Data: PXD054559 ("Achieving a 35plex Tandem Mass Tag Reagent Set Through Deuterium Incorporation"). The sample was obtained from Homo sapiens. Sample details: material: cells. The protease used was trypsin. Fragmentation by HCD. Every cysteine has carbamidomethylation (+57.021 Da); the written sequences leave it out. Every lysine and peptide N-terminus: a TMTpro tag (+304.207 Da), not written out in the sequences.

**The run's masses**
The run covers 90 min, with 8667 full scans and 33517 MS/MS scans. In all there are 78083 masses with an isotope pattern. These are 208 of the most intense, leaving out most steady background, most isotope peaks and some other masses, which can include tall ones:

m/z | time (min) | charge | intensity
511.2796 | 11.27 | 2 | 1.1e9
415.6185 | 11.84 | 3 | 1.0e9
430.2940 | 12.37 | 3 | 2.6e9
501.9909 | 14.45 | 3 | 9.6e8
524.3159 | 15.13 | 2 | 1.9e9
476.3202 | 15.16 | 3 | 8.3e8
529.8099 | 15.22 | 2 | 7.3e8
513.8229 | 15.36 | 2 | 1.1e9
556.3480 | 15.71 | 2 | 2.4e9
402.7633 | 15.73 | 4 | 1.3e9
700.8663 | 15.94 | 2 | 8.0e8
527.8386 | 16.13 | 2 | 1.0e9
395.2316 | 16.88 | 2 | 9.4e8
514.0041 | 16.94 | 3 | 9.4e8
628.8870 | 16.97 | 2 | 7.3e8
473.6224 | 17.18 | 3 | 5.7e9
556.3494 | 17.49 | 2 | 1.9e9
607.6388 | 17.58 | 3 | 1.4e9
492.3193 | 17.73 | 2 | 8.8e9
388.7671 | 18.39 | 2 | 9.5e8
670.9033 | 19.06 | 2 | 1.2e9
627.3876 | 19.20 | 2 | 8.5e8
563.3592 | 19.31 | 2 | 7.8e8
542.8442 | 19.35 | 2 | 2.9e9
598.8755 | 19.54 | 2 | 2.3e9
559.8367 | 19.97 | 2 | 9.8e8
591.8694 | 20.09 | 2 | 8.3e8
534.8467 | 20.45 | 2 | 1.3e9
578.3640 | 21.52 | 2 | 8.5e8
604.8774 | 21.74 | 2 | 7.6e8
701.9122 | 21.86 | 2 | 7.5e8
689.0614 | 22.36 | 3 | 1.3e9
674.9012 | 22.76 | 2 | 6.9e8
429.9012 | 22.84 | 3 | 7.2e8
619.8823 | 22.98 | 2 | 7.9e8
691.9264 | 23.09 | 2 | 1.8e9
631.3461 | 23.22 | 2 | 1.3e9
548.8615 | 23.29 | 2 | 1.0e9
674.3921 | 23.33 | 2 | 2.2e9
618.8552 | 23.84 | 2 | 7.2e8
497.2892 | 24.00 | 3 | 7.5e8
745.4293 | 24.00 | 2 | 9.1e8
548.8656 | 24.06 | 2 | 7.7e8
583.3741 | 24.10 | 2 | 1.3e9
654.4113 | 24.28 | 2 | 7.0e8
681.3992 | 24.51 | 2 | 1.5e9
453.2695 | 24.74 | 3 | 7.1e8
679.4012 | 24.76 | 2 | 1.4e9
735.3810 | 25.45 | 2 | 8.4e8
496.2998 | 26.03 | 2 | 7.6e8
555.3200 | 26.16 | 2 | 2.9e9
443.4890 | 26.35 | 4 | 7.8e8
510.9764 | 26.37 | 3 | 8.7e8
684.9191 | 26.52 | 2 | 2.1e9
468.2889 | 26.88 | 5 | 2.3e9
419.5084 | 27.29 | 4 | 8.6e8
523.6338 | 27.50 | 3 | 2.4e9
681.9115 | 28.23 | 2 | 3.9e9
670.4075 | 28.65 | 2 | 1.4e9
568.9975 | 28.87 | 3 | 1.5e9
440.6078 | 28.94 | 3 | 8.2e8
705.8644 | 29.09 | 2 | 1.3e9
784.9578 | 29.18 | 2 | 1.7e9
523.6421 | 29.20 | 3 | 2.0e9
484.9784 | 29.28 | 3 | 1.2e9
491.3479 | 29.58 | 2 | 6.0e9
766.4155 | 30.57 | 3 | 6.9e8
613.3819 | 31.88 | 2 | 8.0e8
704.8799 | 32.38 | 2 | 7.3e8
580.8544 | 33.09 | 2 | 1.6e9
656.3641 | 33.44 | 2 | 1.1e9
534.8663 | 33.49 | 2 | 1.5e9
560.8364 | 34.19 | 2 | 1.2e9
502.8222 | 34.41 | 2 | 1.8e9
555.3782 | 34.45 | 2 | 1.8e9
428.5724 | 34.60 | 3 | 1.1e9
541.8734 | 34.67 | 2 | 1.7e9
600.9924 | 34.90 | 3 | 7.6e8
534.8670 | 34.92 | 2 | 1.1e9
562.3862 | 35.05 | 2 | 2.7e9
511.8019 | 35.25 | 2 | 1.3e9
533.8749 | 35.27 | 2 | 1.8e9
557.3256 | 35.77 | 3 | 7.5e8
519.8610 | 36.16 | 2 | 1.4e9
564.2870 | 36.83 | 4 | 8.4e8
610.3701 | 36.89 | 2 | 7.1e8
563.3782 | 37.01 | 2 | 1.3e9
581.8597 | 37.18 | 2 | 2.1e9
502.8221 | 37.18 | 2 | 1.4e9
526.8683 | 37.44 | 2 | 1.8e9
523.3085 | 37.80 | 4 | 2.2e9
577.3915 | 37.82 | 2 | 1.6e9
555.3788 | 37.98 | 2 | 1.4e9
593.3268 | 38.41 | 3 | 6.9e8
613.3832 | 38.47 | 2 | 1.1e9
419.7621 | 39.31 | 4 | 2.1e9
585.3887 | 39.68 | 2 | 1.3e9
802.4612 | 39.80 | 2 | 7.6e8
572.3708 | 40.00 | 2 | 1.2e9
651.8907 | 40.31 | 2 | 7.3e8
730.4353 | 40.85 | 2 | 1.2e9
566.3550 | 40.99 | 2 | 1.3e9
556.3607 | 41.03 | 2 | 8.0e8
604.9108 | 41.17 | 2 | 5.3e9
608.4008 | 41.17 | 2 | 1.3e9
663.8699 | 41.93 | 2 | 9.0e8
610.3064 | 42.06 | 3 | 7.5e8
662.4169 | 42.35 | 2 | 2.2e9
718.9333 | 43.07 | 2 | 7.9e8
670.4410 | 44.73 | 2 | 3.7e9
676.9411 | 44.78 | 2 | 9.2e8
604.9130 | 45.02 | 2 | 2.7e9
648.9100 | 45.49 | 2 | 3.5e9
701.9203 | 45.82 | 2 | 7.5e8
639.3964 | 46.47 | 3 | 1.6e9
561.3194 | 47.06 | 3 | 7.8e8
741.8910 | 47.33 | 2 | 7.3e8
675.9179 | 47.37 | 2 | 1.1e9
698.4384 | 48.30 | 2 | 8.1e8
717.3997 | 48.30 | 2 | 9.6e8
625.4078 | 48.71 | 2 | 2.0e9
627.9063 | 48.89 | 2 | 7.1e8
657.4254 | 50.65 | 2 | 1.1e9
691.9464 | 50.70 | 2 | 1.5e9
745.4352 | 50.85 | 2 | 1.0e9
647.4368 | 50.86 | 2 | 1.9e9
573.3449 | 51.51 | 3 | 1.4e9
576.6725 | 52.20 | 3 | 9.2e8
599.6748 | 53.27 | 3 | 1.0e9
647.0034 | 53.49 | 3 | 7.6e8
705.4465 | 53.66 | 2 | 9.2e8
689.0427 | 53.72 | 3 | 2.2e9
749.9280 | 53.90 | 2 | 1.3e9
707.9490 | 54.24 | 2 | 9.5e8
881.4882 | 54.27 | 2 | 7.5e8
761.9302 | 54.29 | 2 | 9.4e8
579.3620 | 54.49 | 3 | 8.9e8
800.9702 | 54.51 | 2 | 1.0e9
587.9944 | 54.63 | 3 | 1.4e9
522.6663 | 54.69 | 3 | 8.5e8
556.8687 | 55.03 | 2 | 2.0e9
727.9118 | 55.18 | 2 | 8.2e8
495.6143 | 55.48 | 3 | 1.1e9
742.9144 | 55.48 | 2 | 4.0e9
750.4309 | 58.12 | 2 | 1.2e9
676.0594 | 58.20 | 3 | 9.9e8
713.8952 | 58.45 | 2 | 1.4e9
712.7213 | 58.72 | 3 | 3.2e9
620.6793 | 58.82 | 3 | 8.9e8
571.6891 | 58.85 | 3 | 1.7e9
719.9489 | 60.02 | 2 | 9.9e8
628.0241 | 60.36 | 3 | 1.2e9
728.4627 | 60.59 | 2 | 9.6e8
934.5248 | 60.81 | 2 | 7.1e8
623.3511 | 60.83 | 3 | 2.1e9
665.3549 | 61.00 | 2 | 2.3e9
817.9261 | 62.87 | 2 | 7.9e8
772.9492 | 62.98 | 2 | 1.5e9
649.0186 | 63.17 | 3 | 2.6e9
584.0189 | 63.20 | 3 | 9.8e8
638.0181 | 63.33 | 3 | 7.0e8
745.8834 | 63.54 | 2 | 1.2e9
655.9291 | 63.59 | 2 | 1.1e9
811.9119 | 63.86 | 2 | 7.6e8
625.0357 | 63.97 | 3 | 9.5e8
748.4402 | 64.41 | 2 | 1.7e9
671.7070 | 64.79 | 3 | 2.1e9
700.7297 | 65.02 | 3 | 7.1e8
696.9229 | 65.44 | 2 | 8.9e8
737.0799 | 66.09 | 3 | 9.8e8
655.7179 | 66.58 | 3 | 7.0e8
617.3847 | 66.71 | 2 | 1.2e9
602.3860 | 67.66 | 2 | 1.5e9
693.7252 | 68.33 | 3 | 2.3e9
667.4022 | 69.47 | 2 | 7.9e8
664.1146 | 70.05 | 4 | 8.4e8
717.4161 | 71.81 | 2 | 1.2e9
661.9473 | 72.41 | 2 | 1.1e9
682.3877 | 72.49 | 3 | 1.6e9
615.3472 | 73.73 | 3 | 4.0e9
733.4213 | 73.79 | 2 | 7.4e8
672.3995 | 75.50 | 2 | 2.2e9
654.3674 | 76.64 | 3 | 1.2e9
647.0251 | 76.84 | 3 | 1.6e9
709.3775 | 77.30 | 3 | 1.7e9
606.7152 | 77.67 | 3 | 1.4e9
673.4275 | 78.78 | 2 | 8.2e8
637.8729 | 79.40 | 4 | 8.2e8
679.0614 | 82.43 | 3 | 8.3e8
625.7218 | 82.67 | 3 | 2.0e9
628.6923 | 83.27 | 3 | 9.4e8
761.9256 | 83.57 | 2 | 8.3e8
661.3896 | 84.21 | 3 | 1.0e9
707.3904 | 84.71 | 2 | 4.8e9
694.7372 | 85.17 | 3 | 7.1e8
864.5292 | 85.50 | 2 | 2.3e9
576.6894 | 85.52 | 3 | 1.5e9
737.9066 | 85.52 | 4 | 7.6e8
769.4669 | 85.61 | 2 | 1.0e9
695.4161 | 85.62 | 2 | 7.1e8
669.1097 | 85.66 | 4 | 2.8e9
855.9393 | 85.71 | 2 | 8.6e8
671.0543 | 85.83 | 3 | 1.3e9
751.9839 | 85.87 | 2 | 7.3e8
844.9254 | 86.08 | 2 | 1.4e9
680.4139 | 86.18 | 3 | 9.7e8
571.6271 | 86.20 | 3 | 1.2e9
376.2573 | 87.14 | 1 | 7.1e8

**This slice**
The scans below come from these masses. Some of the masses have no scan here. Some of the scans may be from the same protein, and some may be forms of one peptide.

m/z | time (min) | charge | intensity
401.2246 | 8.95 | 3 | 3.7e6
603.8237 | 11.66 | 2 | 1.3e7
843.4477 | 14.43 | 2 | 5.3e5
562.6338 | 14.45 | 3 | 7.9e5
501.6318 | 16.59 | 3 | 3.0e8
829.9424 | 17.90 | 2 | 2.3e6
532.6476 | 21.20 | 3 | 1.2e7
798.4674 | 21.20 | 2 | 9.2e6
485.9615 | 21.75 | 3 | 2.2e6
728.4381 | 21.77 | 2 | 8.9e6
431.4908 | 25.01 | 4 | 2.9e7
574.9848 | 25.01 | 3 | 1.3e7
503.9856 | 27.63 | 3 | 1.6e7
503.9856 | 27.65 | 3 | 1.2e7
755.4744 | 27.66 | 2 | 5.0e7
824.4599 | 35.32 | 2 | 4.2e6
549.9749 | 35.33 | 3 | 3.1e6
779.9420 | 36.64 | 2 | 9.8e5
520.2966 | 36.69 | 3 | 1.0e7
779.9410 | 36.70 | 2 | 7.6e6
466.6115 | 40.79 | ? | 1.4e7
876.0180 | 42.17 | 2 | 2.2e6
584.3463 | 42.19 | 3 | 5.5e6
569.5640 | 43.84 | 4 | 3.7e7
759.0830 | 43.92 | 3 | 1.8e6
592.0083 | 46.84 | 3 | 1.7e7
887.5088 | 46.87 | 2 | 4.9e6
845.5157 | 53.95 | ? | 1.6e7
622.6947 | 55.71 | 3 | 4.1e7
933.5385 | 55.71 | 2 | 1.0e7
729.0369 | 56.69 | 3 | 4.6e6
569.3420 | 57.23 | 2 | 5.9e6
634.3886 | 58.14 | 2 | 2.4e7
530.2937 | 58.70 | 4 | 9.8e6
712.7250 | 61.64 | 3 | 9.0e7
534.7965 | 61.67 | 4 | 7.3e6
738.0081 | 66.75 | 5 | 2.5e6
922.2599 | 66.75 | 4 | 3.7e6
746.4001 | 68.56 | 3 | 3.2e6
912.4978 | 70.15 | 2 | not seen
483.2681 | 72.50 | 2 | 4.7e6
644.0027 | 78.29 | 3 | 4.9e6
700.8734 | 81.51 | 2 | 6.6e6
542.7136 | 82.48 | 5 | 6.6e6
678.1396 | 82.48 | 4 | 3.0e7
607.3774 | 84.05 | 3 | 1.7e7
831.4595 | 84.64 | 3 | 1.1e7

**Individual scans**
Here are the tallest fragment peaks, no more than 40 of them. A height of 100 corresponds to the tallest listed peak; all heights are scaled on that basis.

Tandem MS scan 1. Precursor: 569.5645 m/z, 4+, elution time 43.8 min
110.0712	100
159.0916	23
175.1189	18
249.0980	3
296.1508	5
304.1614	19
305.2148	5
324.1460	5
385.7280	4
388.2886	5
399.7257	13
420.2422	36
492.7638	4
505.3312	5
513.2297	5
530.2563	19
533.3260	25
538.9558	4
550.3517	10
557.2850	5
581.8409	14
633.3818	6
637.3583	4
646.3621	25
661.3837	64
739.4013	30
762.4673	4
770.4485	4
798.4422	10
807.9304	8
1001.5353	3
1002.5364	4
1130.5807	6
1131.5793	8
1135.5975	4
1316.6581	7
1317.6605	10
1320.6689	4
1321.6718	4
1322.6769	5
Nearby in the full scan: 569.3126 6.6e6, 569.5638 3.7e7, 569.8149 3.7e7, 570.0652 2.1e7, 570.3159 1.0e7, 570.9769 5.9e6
Peak annotations:
- y1, 175.1189
- y2, 304.1614
- y4, 530.2563
- y7++, 581.8409
- y8++, 646.3621
- y9++, 739.4013
- y10++, 807.9304
- y10+++, 538.9558
- b1, 420.2422
- b2, 533.3260
- b3, 661.3837
- b4, 798.4422
- b4++, 399.7257
- b5++, 492.7638
- b6++, 557.2850
- y4-NH3, 513.2297
- y8-H2O++, 637.3583
- a2, 505.3312
- a4, 770.4485
- int HW-CO, 296.1508
- int HW, 324.1460
- int ESLK, 762.4673
- imm. H, 110.0712
- imm. W, 159.0916
- cleaved tag, 305.2148
Hits:
1. DIQHWESLKPEER 99%
Protein: Ribonucleoside-diphosphate reductase subunit M2 (RRM2, P31350)

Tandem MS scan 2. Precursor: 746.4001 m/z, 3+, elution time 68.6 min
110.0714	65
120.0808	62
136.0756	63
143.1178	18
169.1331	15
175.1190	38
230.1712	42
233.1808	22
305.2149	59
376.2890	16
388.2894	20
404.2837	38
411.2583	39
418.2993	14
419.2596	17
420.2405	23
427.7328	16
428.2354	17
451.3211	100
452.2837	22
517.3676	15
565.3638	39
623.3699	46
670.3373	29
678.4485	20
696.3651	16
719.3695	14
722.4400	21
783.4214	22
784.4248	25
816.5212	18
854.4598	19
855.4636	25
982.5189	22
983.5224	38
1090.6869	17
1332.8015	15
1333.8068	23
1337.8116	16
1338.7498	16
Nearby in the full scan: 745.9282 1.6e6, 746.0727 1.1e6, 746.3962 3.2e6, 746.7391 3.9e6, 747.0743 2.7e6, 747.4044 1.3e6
Peak annotations:
- y1, 451.3211
- y3, 623.3699
- y4, 722.4400
- b1, 420.2405
- b3, 670.3373
- b4, 783.4214
- b5, 854.4598
- b7, 982.5189
- imm. Y, 136.0756
- cleaved tag, 305.2149
Hits:
1. DYSIAAGLQYEVGDK 90%
Protein: OTU domain-containing protein 4 (OTUD4, Q01804)

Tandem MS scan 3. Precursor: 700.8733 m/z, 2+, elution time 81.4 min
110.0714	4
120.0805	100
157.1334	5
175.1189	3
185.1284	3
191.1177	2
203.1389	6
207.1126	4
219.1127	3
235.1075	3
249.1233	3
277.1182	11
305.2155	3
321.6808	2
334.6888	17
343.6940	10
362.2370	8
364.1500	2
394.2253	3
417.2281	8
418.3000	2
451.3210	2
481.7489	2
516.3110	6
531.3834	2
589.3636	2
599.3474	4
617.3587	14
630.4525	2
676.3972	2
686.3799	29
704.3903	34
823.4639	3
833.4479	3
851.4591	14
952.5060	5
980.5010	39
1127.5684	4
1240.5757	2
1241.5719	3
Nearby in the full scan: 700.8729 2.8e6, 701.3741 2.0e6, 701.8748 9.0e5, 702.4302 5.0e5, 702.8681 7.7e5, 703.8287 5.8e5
Peak annotations:
- y2, 203.1389
- b1, 362.2370
- b3, 516.3110
- b4, 617.3587
- b5, 704.3903
- b6, 851.4591
- b7, 980.5010
- b8, 1127.5684
- y2-H2O, 185.1284
- b4-H2O, 599.3474
- b5-H2O, 686.3799
- b6-H2O, 833.4479
- a4, 589.3636
- a5, 676.3972
- a6, 823.4639
- a7, 952.5060
- int FA-CO, 191.1177
- int SF-CO, 207.1126
- int FA, 219.1127
- int SF, 235.1075
- int FE-CO, 249.1233
- int FE, 277.1182
- int SFE, 364.1500
- imm. F, 120.0805
- cleaved tag, 305.2155
Hits:
1. GPGTSFEFALA 99%
Protein: Parkinson disease protein 7 (PARK7, Q99497)

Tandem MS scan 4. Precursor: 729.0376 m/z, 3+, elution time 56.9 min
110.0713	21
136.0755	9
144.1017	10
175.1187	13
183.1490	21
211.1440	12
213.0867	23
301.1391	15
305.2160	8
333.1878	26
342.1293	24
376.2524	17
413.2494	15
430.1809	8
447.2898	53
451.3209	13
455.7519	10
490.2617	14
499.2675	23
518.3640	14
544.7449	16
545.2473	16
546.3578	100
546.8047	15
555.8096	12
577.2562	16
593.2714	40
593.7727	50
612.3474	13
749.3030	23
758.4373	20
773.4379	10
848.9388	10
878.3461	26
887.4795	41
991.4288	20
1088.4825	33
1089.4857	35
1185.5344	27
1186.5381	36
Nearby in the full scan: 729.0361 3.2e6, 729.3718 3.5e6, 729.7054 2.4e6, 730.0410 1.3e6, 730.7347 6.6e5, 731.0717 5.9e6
Peak annotations:
- y1, 175.1187
- y3, 333.1878
- y5, 577.2562
- y7, 749.3030
- y8, 878.3461
- y9, 991.4288
- y10, 1088.4825
- y10++, 544.7449
- y11, 1185.5344
- y11++, 593.2714
- b1, 376.2524
- b2, 447.2898
- b3, 546.3578
- b5, 758.4373
- b6, 887.4795
- a3, 518.3640
- int IP-CO, 183.1490
- int IP, 211.1440
- int PD, 213.0867
- int PDE, 342.1293
- cleaved tag, 305.2160
- y10++ isotope, 545.2473
- y11++ isotope, 593.7727
- y10 isotope, 1089.4857
- y11 isotope, 1186.5381
Hits:
1. AAVPDEIPPLEGDEDASR 99%
Protein: Heat shock protein HSP 90-beta (HSP90AB1, P08238)

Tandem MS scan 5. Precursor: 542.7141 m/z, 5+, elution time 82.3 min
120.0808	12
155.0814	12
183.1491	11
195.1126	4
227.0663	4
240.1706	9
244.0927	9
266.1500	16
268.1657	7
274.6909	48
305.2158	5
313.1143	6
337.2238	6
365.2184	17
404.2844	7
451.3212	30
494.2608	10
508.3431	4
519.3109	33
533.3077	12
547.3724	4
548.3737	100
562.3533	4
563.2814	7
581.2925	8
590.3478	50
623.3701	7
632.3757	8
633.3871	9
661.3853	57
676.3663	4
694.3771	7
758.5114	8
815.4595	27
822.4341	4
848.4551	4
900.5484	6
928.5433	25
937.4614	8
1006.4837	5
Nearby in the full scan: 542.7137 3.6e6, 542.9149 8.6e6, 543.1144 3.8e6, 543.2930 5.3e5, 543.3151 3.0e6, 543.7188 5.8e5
Peak annotations:
- y1, 451.3212
- y2, 548.3737
- y2++, 274.6909
- y4, 758.5114
- b1, 404.2844
- b2, 519.3109
- b3, 590.3478
- b4, 661.3853
- b6, 815.4595
- b7, 928.5433
- a3, 562.3533
- a4, 633.3871
- a7, 900.5484
- int PG, 155.0814
- int PP, 195.1126
- int QD, 244.0927
- int PPA, 266.1500
- int PGI, 268.1657
- int PGIP, 365.2184
- int PPAVE, 494.2608
- int PGIPPA, 533.3077
- int PPAVES, 581.2925
- cleaved tag, 305.2158
Hits:
1. VDAAPGIPPAVESIQDSPLPK 90%
Protein: Tubulin-specific chaperone C (TBCC, Q15814)

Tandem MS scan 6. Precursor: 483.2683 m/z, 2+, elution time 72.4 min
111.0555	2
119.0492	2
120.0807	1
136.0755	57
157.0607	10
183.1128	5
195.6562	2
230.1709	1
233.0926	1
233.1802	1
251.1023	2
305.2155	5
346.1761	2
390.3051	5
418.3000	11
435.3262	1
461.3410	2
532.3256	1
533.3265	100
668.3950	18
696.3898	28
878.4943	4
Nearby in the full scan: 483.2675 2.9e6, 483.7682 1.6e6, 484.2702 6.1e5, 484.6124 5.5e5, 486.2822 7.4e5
Peak annotations: no ion series assigned
Hits: no peptide assigned

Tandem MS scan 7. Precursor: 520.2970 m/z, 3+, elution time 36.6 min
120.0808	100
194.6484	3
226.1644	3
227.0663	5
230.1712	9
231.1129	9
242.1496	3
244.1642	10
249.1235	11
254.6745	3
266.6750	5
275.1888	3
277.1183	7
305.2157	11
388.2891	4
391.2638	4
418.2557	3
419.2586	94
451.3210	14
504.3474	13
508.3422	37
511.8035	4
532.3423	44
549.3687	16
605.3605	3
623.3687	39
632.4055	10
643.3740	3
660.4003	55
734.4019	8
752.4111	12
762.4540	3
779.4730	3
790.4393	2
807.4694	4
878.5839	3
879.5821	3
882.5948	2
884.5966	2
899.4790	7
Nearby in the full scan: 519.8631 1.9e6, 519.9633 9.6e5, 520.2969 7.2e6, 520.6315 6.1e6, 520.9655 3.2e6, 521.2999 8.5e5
Peak annotations:
- y1, 451.3210
- y1++, 226.1644
- y2, 508.3422
- y2++, 254.6745
- y3, 623.3687
- y4, 752.4111
- y5, 899.4790
- b1, 419.2586
- b2, 532.3423
- b3, 660.4003
- b4, 807.4694
- y3-H2O, 605.3605
- y4-H2O, 734.4019
- b3-NH3, 643.3740
- b4-NH3, 790.4393
- a1, 391.2638
- a2, 504.3474
- a3, 632.4055
- a4, 779.4730
- int LQ, 242.1496
- int FE-CO, 249.1235
- int FE, 277.1183
- imm. F, 120.0808
- cleaved tag, 305.2157
Hits:
1. NLQFEDGK 99%
Protein: Mitochondrial 10-formyltetrahydrofolate dehydrogenase (ALDH1L2, Q3SY69)

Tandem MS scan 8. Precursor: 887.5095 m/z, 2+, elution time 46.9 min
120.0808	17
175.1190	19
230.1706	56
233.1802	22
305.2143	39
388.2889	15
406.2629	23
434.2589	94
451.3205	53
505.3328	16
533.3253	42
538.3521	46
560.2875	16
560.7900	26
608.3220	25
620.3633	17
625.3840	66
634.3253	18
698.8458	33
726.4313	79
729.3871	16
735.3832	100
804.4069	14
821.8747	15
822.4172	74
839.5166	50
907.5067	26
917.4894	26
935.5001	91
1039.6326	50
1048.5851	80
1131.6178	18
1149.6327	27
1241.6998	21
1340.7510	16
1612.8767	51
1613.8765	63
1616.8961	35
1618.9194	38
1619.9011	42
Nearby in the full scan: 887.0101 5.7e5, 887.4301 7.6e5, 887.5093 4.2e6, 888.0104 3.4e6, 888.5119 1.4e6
Peak annotations:
- y1, 451.3205
- y2, 538.3521
- y3, 625.3840
- y4, 726.4313
- y5, 839.5166
- y7, 1039.6326
- y9, 1241.6998
- y10, 1340.7510
- b1, 434.2589
- b2, 533.3253
- b3, 620.3633
- b4, 735.3832
- b5, 822.4172
- b6, 935.5001
- b7, 1048.5851
- b8, 1149.6327
- b5-H2O, 804.4069
- b6-H2O, 917.4894
- b8-H2O, 1131.6178
- a1, 406.2629
- a2, 505.3328
- a6, 907.5067
- cleaved tag, 305.2143
Hits:
1. EVSDSLLTSSK 99%
Protein: Perilipin-2 (PLIN2, Q99541)

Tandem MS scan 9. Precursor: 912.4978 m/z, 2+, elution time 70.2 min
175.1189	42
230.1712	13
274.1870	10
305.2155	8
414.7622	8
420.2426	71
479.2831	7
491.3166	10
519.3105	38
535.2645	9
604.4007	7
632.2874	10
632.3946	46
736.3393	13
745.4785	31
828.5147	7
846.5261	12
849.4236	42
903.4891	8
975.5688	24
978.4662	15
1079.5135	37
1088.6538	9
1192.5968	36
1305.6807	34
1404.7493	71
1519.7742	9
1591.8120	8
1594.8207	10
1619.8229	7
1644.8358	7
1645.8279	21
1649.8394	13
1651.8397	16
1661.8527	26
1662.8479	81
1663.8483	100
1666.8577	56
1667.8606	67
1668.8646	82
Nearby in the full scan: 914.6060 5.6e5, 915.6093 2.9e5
Peak annotations:
- y1, 175.1189
- y2, 274.1870
- y4, 535.2645
- y6, 736.3393
- y7, 849.4236
- y8, 978.4662
- y9, 1079.5135
- y10, 1192.5968
- y11, 1305.6807
- y12, 1404.7493
- b1, 420.2426
- b2, 519.3105
- b3, 632.3946
- b4, 745.4785
- b5, 846.5261
- b6, 975.5688
- b7, 1088.6538
- y5-NH3, 632.2874
- b5-H2O, 828.5147
- a2, 491.3166
- a3, 604.4007
- parent-H2O++, 903.4891
- cleaved tag, 305.2155
Hits:
1. DVLLTELSNCTVR 99%
Protein: Tubulin-specific chaperone C (TBCC, Q15814)

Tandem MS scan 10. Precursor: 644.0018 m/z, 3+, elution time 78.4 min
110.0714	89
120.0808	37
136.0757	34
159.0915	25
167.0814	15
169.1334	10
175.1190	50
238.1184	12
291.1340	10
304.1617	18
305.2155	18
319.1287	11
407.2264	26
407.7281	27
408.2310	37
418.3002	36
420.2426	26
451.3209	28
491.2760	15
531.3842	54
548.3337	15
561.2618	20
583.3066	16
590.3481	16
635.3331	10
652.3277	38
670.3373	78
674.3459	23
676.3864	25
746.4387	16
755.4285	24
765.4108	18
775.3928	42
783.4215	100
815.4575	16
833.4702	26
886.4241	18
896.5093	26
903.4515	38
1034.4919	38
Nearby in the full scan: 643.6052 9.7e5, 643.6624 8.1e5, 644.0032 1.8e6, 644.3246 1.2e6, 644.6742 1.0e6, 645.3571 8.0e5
Peak annotations:
- y1, 175.1190
- y2, 304.1617
- y4, 561.2618
- y5, 674.3459
- y6, 775.3928
- y7, 903.4515
- y8, 1034.4919
- b1, 420.2426
- b2, 583.3066
- b3, 670.3373
- b4, 783.4215
- b5, 896.5093
- y7-NH3, 886.4241
- b3-H2O, 652.3277
- b4-H2O, 765.4108
- a4, 755.4285
- imm. Y, 136.0757
- cleaved tag, 305.2155
Hits:
1. DYSLIMQTLQEER 99%
Protein: Transmembrane and coiled-coil domains protein 1 (TMCC1, O94876)

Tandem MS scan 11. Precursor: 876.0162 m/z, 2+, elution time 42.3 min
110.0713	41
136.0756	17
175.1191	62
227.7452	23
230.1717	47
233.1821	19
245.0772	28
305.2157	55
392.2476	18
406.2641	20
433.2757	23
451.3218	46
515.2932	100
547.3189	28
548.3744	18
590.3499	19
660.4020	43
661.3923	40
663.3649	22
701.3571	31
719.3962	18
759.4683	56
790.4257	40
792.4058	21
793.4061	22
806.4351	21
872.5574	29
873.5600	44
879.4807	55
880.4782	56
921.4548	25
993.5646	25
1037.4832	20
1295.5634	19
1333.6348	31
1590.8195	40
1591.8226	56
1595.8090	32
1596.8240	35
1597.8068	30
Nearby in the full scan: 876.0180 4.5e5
Peak annotations:
- y1, 451.3218
- y5, 879.4807
- b1, 433.2757
- b2, 547.3189
- b3, 660.4020
- b4, 759.4683
- b5, 872.5574
- cleaved tag, 305.2157
- y5 isotope, 880.4782
Hits:
1. QNIVLPSDEK 99%
Protein: OTU domain-containing protein 4 (OTUD4, Q01804)

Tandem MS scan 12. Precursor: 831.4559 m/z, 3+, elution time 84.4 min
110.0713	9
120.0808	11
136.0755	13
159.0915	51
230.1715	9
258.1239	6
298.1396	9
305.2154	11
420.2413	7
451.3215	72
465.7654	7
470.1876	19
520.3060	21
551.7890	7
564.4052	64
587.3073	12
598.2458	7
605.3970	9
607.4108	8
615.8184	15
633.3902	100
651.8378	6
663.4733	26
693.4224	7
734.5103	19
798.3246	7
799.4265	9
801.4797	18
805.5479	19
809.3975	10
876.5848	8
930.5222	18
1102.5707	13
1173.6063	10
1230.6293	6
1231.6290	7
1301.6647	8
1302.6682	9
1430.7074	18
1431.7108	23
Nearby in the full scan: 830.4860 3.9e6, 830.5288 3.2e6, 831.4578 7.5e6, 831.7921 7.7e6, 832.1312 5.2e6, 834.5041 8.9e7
Peak annotations:
- y1, 451.3215
- y2, 564.4052
- y3, 663.4733
- y4, 734.5103
- y5, 805.5479
- y6, 876.5848
- b2, 520.3060
- b3, 633.3902
- b5, 801.4797
- b6, 930.5222
- b8, 1102.5707
- b9, 1173.6063
- b10, 1230.6293
- b11, 1301.6647
- b12, 1430.7074
- a3, 605.3970
- int WA, 258.1239
- int PAE, 298.1396
- int PAEGD, 470.1876
- imm. W, 159.0915
- cleaved tag, 305.2154
- b10 isotope, 1231.6290
- b11 isotope, 1302.6682
- b12 isotope, 1431.7108
Hits:
1. SQLPAEGDAGAEWAAAVLK 90%
Protein: Mediator of DNA damage checkpoint protein 1 (MDC1, Q14676)

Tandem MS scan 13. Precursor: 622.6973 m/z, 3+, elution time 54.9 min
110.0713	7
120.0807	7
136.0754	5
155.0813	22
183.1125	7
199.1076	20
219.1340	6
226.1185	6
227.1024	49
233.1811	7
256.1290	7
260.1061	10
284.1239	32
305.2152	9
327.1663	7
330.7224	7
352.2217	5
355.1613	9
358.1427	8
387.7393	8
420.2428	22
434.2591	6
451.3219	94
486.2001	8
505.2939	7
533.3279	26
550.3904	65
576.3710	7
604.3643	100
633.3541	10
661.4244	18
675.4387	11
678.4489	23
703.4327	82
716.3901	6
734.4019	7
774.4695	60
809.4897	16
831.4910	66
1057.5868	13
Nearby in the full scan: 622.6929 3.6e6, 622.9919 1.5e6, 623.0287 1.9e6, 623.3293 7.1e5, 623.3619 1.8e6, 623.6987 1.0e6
Peak annotations:
- y1, 451.3219
- y2, 550.3904
- y3, 678.4489
- y4, 809.4897
- b1, 420.2428
- b2, 533.3279
- b3, 604.3643
- b4, 703.4327
- b5, 774.4695
- b6, 831.4910
- b8, 1057.5868
- y3-NH3, 661.4244
- a3, 576.3710
- a4, 675.4387
- int GP, 155.0813
- int PE-CO, 199.1076
- int AGP, 226.1185
- int PE, 227.1024
- int MQ, 260.1061
- int GPE, 284.1239
- int AGPE, 355.1613
- int PEM, 358.1427
- int PEMQ, 486.2001
- cleaved tag, 305.2152
Hits:
1. DLAVAGPEMQVK 99%
Protein: Major vault protein (MVP, Q14764)

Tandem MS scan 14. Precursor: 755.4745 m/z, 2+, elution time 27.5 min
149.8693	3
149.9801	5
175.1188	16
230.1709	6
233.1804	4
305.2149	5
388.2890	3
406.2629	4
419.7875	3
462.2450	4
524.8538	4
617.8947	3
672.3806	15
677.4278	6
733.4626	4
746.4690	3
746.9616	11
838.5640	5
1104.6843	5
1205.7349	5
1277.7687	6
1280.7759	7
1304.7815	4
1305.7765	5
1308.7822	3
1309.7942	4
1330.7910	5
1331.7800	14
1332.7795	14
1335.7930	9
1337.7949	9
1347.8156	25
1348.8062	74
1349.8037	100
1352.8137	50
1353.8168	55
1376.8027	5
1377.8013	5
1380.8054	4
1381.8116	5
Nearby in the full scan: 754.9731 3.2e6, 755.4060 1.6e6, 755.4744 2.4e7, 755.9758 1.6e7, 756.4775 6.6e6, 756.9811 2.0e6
Peak annotations:
- y1, 175.1188
- y3, 462.2450
- y5, 672.3806
- y6, 1104.6843
- b1, 406.2629
- b2, 838.5640
- b4++, 524.8538
- b5++, 617.8947
- parent-H2O++, 746.4690
- parent-NH3++, 746.9616
- cleaved tag, 305.2149
Hits:
1. TKPIWTR 90%
Protein: Heat shock protein HSP 90-beta (HSP90AB1, P08238) (or a close relative)

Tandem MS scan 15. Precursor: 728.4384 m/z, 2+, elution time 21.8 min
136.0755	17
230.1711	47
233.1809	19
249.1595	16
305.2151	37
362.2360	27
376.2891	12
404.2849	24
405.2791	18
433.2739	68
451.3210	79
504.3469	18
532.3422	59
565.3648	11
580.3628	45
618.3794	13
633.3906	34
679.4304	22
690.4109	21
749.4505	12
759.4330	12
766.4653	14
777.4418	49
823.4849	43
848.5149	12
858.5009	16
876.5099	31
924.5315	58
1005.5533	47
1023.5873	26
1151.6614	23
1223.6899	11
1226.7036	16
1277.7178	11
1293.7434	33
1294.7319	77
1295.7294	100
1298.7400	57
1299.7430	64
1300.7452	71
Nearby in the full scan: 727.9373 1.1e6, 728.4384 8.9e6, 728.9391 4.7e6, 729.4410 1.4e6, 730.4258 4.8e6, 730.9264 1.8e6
Peak annotations:
- y1, 451.3210
- y2, 580.3628
- y3, 679.4304
- y4, 766.4653
- y5, 823.4849
- y6, 924.5315
- b1, 362.2360
- b2, 433.2739
- b3, 532.3422
- b4, 633.3906
- b5, 690.4109
- b6, 777.4418
- b7, 876.5099
- b8, 1005.5533
- b6-H2O, 759.4330
- b7-H2O, 858.5009
- a2, 405.2791
- a3, 504.3469
- a6, 749.4505
- a7, 848.5149
- cleaved tag, 305.2151
Hits:
1. GAVTGSVEK 99%
Protein: Perilipin-2 (PLIN2, Q99541)

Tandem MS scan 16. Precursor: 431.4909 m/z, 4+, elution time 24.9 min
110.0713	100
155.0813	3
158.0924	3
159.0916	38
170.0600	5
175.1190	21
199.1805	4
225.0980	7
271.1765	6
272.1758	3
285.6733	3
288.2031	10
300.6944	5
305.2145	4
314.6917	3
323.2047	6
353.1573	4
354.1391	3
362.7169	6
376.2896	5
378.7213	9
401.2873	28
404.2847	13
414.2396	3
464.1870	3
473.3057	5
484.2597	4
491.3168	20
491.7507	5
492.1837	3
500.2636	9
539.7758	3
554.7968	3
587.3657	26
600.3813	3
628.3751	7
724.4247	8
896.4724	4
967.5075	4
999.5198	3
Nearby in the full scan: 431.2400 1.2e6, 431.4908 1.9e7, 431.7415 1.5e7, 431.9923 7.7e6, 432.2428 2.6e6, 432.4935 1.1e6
Peak annotations:
- y1, 175.1190
- y2, 288.2031
- y3, 401.2873
- y4, 587.3657
- y5, 724.4247
- y5++, 362.7169
- y7, 896.4724
- y8, 967.5075
- y8++, 484.2597
- b1, 404.2847
- b2, 491.3168
- b3, 628.3751
- b3++, 314.6917
- b4++, 378.7213
- b5++, 414.2396
- b7, 999.5198
- b7++, 500.2636
- y1-NH3, 158.0924
- y2-NH3, 271.1765
- y4-NH3++, 285.6733
- y9-NH3++, 539.7758
- b2-H2O, 473.3057
- b7-NH3++, 491.7507
- a1, 376.2896
- a3, 600.3813
- int SH, 225.0980
- int SHQ, 353.1573
- imm. H, 110.0713
- imm. W, 159.0916
- cleaved tag, 305.2145
Hits:
1. VSHQAGDHWLIR 99%
Protein: Major vault protein (MVP, Q14764)

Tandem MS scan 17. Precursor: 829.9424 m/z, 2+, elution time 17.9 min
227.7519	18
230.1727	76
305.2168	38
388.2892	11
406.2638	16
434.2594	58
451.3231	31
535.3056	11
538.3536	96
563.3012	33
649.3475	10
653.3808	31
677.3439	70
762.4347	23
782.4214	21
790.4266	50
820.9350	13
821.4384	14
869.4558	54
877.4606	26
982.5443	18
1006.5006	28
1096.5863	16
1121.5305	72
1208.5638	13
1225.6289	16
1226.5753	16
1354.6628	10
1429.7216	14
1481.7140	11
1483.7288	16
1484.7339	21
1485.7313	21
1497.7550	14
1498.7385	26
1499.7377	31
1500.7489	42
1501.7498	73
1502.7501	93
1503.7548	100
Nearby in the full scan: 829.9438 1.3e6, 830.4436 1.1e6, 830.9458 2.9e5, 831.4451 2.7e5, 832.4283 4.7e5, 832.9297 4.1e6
Peak annotations:
- y1, 451.3231
- y2, 538.3536
- y3, 653.3808
- y4, 782.4214
- y5, 869.4558
- y6, 982.5443
- y7, 1096.5863
- y8, 1225.6289
- b1, 434.2594
- b2, 563.3012
- b3, 677.3439
- b4, 790.4266
- b5, 877.4606
- b6, 1006.5006
- b7, 1121.5305
- b8, 1208.5638
- a1, 406.2638
- a2, 535.3056
- a3, 649.3475
- a4, 762.4347
- parent-H2O++, 820.9350
- cleaved tag, 305.2168
- parent-H2O++ isotope, 821.4384
Hits:
1. EENLSEDSK 99%
Protein: Sex comb on midleg-like protein 2 (SCML2, Q9UQR0)

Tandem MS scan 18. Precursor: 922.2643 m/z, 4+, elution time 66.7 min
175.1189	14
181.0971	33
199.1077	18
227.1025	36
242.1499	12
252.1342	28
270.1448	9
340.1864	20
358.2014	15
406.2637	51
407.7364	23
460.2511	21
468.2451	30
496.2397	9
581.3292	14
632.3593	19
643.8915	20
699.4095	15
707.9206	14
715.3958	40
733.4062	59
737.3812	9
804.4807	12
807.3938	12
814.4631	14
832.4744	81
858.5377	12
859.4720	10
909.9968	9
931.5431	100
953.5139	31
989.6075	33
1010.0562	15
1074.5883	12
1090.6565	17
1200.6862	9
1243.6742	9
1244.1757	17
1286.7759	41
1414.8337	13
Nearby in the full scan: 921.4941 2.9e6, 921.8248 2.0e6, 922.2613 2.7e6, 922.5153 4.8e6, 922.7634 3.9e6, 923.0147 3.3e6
Peak annotations:
- y1, 175.1189
- y4, 460.2511
- y6, 989.6075
- y7, 1090.6565
- y9, 1286.7759
- y9++, 643.8915
- y10, 1414.8337
- y10++, 707.9206
- y13++, 859.4720
- y14++, 909.9968
- y15++, 953.5139
- y16++, 1010.0562
- y20++, 1243.6742
- b1, 406.2637
- b3, 632.3593
- b4, 733.4062
- b5, 832.4744
- b6, 931.5431
- b9, 1200.6862
- y10-NH3++, 699.4095
- b4-H2O, 715.3958
- b5-H2O, 814.4631
- a5, 804.4807
- int PT-H2O, 181.0971
- int PT, 199.1077
- int PE, 227.1025
- int LQ, 242.1499
- int PTA-H2O, 252.1342
- int PTA, 270.1448
- int PEL, 340.1864
- int PELQ, 468.2451
- int PTAPE, 496.2397
- int PELQI, 581.3292
- y20++ isotope, 1244.1757
Hits:
1. TPETVVPTAPELQISTSTDQPVTPKPTSR 99%
Protein: Mediator of DNA damage checkpoint protein 1 (MDC1, Q14676)

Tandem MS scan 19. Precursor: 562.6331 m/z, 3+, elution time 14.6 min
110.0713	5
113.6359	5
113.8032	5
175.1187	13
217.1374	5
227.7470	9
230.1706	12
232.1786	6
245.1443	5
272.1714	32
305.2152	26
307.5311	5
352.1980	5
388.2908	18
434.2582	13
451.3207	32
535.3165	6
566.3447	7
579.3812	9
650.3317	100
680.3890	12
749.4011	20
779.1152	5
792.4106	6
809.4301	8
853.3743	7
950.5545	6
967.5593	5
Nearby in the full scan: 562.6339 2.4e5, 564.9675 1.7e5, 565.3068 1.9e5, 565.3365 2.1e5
Peak annotations:
- y1, 451.3207
- y2, 566.3447
- y3, 680.3890
- y4, 809.4301
- b1, 434.2582
- b3, 650.3317
- b4, 749.4011
- y4-NH3, 792.4106
- cleaved tag, 305.2152
Hits:
1. ETDVQENDK 99%
Protein: Thioredoxin domain-containing protein 16 (TXNDC16, Q9P2K2)

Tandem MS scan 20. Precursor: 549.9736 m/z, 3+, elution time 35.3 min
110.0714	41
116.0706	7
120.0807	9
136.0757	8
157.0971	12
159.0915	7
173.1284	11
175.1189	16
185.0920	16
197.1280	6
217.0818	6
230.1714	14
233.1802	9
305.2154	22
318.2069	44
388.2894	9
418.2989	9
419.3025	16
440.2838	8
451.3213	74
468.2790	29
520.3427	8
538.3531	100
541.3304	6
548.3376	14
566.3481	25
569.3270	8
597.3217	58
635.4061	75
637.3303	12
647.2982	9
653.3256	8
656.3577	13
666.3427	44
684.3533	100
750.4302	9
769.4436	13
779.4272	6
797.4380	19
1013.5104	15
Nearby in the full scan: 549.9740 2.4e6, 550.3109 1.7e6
Peak annotations:
- y1, 451.3213
- y2, 538.3531
- y3, 635.4061
- y3++, 318.2069
- y4, 750.4302
- b1, 468.2790
- b2, 597.3217
- b3, 684.3533
- b4, 797.4380
- b6, 1013.5104
- y2-H2O, 520.3427
- b3-H2O, 666.3427
- b4-H2O, 779.4272
- a1, 440.2838
- a2, 569.3270
- a3, 656.3577
- a4, 769.4436
- int PS-CO, 157.0971
- int PS, 185.0920
- int ES, 217.0818
- imm. Y, 136.0757
- cleaved tag, 305.2154
Hits:
1. YESLTDPSK 99%
Protein: Heat shock protein HSP 90-beta (HSP90AB1, P08238) (or a close relative)

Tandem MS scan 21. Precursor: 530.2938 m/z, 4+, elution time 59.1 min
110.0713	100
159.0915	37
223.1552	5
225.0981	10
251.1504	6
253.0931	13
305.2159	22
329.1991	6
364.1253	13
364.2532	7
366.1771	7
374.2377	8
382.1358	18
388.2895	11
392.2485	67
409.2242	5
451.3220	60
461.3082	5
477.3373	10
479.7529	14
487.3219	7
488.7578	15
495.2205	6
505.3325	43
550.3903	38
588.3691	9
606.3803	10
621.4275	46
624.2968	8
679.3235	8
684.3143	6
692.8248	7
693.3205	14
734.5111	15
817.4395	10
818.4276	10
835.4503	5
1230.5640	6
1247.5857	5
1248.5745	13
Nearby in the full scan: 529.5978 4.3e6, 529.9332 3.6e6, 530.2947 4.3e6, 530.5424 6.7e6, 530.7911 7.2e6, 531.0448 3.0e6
Peak annotations:
- y1, 451.3220
- y2, 550.3903
- y3, 621.4275
- y4, 734.5111
- b1, 392.2485
- b2, 505.3325
- b3, 606.3803
- b5, 835.4503
- b8, 1247.5857
- b9++, 692.8248
- b2-H2O, 487.3219
- b3-H2O, 588.3691
- b5-H2O, 817.4395
- b5-NH3, 818.4276
- b8-NH3, 1230.5640
- b9-NH3++, 684.3143
- a1, 364.2532
- a2, 477.3373
- int HL-CO, 223.1552
- int HL, 251.1504
- int ED[Dehydrated]H, 364.1253
- imm. H, 110.0713
- imm. W, 159.0915
- cleaved tag, 305.2159
Hits:
1. SLTNDWED[Dehydrated]HLAVK 30%
2. SLTNDWE[Dehydrated]DHLAVK 25%
3. SLTND[Dehydrated]WEDHLAVK 25%
4. SLT[Dehydrated]NDWEDHLAVK 5%
Positional isomers that this scan does not fully resolve.
Protein: Heat shock protein HSP 90-beta (HSP90AB1, P08238) (or a close relative)

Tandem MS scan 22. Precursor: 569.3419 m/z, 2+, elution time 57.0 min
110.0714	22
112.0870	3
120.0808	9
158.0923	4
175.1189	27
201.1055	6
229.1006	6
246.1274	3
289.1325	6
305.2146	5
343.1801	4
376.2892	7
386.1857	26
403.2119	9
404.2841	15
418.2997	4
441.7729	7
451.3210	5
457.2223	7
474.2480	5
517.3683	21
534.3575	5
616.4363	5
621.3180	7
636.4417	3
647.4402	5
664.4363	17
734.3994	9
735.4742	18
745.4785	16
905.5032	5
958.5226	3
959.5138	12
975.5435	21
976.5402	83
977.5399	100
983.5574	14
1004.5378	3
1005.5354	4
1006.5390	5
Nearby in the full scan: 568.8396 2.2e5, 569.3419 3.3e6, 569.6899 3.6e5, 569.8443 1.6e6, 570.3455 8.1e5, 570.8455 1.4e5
Peak annotations:
- y1, 175.1189
- y3, 403.2119
- y4, 474.2480
- y5, 621.3180
- y6, 734.3994
- b1, 404.2841
- b2, 517.3683
- b3, 664.4363
- b4, 735.4742
- y1-NH3, 158.0923
- y2-NH3, 289.1325
- y3-NH3, 386.1857
- y4-NH3, 457.2223
- a1, 376.2892
- a3, 636.4417
- imm. R-NH3, 112.0870
- imm. F, 120.0808
- cleaved tag, 305.2146
Hits:
1. VLFAPMR 99%
Protein: Major vault protein (MVP, Q14764)

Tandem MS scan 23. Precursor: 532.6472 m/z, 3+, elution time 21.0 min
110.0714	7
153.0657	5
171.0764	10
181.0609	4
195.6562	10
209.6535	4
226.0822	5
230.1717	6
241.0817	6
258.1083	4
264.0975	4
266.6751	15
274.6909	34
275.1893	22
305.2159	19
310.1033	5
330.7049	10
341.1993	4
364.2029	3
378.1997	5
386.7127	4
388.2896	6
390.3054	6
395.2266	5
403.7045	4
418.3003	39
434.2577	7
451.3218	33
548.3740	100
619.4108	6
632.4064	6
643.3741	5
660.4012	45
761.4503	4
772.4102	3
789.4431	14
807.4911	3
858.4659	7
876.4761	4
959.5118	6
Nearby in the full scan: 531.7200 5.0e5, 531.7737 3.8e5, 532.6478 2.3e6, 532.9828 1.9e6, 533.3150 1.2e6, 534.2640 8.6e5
Peak annotations:
- y1, 451.3218
- y2, 548.3740
- y2++, 274.6909
- y3, 619.4108
- y5, 807.4911
- b1, 418.3003
- b3, 660.4012
- b4, 789.4431
- b5, 876.4761
- b3-NH3, 643.3741
- b4-NH3, 772.4102
- b5-H2O, 858.4659
- b6-H2O, 959.5118
- a1, 390.3054
- a3, 632.4064
- a4, 761.4503
- int QE, 258.1083
- cleaved tag, 305.2159
Hits:
1. LNQESTAPK 99%
Protein: Mediator of DNA damage checkpoint protein 1 (MDC1, Q14676)

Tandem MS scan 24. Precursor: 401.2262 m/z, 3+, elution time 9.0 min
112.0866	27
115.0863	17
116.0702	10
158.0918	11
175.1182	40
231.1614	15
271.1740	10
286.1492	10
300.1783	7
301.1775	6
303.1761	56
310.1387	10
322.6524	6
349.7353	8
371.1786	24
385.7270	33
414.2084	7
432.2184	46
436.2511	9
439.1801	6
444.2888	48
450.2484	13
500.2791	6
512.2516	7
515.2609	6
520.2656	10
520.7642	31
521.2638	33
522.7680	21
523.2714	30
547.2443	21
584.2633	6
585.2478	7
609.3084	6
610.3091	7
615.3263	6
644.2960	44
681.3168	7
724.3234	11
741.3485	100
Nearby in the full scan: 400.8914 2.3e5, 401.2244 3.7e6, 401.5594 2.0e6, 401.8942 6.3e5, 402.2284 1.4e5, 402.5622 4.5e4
Peak annotations:
- y1, 175.1182
- y2, 303.1761
- y3, 432.2184
- y4, 547.2443
- y5, 644.2960
- y5++, 322.6524
- y6, 741.3485
- y6++, 371.1786
- b1++, 231.1614
- b4++, 385.7270
- b5++, 450.2484
- y1-NH3, 158.0918
- y2-NH3, 286.1492
- y3-H2O, 414.2084
- y6-NH3, 724.3234
- b2-NH3++, 271.1740
- int PPD, 310.1387
- int PPDE, 439.1801
- imm. R-NH3, 112.0866
Hits:
1. RPPDEQR 99%
Protein: Elongin-B (ELOB, Q15370)

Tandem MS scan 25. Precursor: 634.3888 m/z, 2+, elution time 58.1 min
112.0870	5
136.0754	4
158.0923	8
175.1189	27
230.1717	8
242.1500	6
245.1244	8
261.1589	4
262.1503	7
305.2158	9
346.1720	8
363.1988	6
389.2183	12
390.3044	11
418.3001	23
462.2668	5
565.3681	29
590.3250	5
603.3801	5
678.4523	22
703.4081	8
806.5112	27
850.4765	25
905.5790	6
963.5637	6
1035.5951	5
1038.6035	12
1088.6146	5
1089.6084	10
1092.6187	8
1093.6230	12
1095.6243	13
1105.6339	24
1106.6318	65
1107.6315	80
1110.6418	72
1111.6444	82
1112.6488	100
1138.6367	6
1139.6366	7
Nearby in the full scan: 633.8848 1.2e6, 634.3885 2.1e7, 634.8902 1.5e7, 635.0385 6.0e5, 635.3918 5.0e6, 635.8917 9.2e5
Peak annotations:
- y1, 175.1189
- y2, 262.1503
- y3, 363.1988
- y4, 462.2668
- y5, 590.3250
- y6, 703.4081
- y7, 850.4765
- b1, 418.3001
- b2, 565.3681
- b3, 678.4523
- b4, 806.5112
- b5, 905.5790
- y1-NH3, 158.0923
- y2-NH3, 245.1244
- y3-NH3, 346.1720
- a1, 390.3044
- int FLQ, 389.2183
- imm. R-NH3, 112.0870
- cleaved tag, 305.2158
Hits:
1. IFLQVTSR 99%
Protein: Tubulin-specific chaperone C (TBCC, Q15814)

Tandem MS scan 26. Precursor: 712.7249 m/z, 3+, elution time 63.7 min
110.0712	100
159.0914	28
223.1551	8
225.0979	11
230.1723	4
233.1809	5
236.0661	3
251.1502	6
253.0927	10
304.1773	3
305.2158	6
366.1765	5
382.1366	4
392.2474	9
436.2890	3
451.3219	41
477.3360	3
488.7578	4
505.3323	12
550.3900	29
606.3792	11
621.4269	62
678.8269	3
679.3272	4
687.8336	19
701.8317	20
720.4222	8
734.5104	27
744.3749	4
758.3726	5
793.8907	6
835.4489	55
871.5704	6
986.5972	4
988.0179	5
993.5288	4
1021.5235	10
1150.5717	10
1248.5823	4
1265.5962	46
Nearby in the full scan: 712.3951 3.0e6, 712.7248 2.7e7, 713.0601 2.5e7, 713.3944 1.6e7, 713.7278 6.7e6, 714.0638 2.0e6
Peak annotations:
- y1, 451.3219
- y2, 550.3900
- y3, 621.4269
- y4, 734.5104
- y5, 871.5704
- y5++, 436.2890
- y6, 986.5972
- b1, 392.2474
- b2, 505.3323
- b3, 606.3792
- b4, 720.4222
- b5, 835.4489
- b6, 1021.5235
- b7, 1150.5717
- b8, 1265.5962
- b9++, 701.8317
- b10++, 758.3726
- b11++, 793.8907
- b8-NH3, 1248.5823
- a2, 477.3360
- a6, 993.5288
- int HL-CO, 223.1551
- int DH-CO, 225.0979
- int HL, 251.1502
- int DH, 253.0927
- int DHL, 366.1765
- int EDH, 382.1366
- imm. H, 110.0712
- imm. W, 159.0914
- cleaved tag, 305.2158
Hits:
1. SLTNDWEDHLAVK 99%
Protein: Heat shock protein HSP 90-beta (HSP90AB1, P08238) (or a close relative)

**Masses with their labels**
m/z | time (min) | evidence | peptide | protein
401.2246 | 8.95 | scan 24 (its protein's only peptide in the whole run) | RPPDEQR | ELOB (rests on one peptide)
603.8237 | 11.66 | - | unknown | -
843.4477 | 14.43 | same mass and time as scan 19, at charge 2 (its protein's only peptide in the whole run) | ETDVQENDK | TXNDC16 (rests on one peptide)
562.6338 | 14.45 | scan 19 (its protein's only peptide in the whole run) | ETDVQENDK | TXNDC16 (rests on one peptide)
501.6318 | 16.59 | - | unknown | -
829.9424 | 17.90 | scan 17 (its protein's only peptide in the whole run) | EENLSEDSK | SCML2 (rests on one peptide)
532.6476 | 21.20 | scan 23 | LNQESTAPK | MDC1
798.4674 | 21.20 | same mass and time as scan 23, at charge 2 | LNQESTAPK | MDC1
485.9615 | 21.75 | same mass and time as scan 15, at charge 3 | GAVTGSVEK | PLIN2
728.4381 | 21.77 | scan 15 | GAVTGSVEK | PLIN2
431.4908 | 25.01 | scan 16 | VSHQAGDHWLIR | MVP
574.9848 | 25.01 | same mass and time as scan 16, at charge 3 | VSHQAGDHWLIR | MVP
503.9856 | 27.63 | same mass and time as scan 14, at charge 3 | TKPIWTR | HSP90AB1 (or a close relative)
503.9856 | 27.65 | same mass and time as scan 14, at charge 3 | TKPIWTR | HSP90AB1 (or a close relative)
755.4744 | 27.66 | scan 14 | TKPIWTR | HSP90AB1 (or a close relative)
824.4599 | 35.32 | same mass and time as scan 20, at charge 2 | YESLTDPSK | HSP90AB1 (or a close relative)
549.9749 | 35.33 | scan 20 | YESLTDPSK | HSP90AB1 (or a close relative)
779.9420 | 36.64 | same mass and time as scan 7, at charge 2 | NLQFEDGK | ALDH1L2
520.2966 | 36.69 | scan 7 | NLQFEDGK | ALDH1L2
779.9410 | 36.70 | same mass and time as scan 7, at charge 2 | NLQFEDGK | ALDH1L2
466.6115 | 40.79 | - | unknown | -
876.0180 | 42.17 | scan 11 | QNIVLPSDEK | OTUD4
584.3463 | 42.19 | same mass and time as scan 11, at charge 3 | QNIVLPSDEK | OTUD4
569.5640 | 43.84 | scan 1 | DIQHWESLKPEER | RRM2
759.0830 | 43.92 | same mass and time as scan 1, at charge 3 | DIQHWESLKPEER | RRM2
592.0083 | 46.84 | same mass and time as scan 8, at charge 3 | EVSDSLLTSSK | PLIN2
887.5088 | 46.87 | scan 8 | EVSDSLLTSSK | PLIN2
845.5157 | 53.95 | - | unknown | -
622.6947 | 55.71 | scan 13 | DLAVAGPEMQVK | MVP
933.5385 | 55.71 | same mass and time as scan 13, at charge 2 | DLAVAGPEMQVK | MVP
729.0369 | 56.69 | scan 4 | AAVPDEIPPLEGDEDASR | HSP90AB1
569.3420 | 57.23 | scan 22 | VLFAPMR | MVP
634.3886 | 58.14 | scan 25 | IFLQVTSR | TBCC
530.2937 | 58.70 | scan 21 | SLTNDWED[Dehydrated]HLAVK (site uncertain) | HSP90AB1 (or a close relative)
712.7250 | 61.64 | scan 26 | SLTNDWEDHLAVK | HSP90AB1 (or a close relative)
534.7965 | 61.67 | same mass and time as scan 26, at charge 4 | SLTNDWEDHLAVK | HSP90AB1 (or a close relative)
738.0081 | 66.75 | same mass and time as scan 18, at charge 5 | TPETVVPTAPELQISTSTDQPVTPKPTSR | MDC1
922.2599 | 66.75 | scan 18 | TPETVVPTAPELQISTSTDQPVTPKPTSR | MDC1
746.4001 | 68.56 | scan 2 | DYSIAAGLQYEVGDK | OTUD4
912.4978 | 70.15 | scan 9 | DVLLTELSNCTVR | TBCC
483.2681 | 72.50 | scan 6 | unknown | -
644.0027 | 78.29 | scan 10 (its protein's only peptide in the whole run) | DYSLIMQTLQEER | TMCC1 (rests on one peptide)
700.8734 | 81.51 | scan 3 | GPGTSFEFALA | PARK7
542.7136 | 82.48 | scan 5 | VDAAPGIPPAVESIQDSPLPK | TBCC
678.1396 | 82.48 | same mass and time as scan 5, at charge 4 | VDAAPGIPPAVESIQDSPLPK | TBCC
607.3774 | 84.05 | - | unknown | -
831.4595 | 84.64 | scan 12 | SQLPAEGDAGAEWAAAVLK | MDC1

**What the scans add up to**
- Scans 2 and 11: 2 peptides of OTU domain-containing protein 4 (OTUD4, Q01804). These scans cover residues 275-289 and 878-887 of its 1114 residues.
- Scans 4, 14, 20, 21 and 26: 4 peptides of Heat shock protein HSP 90-beta (HSP90AB1, P08238). These scans cover residues 56-64, 285-291, 307-319 and 702-719 of its 724 residues. 3 of the peptides could also come from a close relative.
- Scans 5, 9 and 25: 3 peptides of Tubulin-specific chaperone C (TBCC, Q15814). These scans cover residues 152-172, 205-217 and 271-278 of its 346 residues.
- Scans 8 and 15: 2 peptides of Perilipin-2 (PLIN2, Q99541). These scans cover residues 143-151 and 365-375 of its 437 residues.
- Scans 12, 18 and 23: 3 peptides of Mediator of DNA damage checkpoint protein 1 (MDC1, Q14676). These scans cover residues 598-616, 1321-1349 and 1886-1894 of its 2089 residues.
- Scans 13, 16 and 22: 3 peptides of Major vault protein (MVP, Q14764). These scans cover residues 43-49, 349-360 and 809-820 of its 893 residues.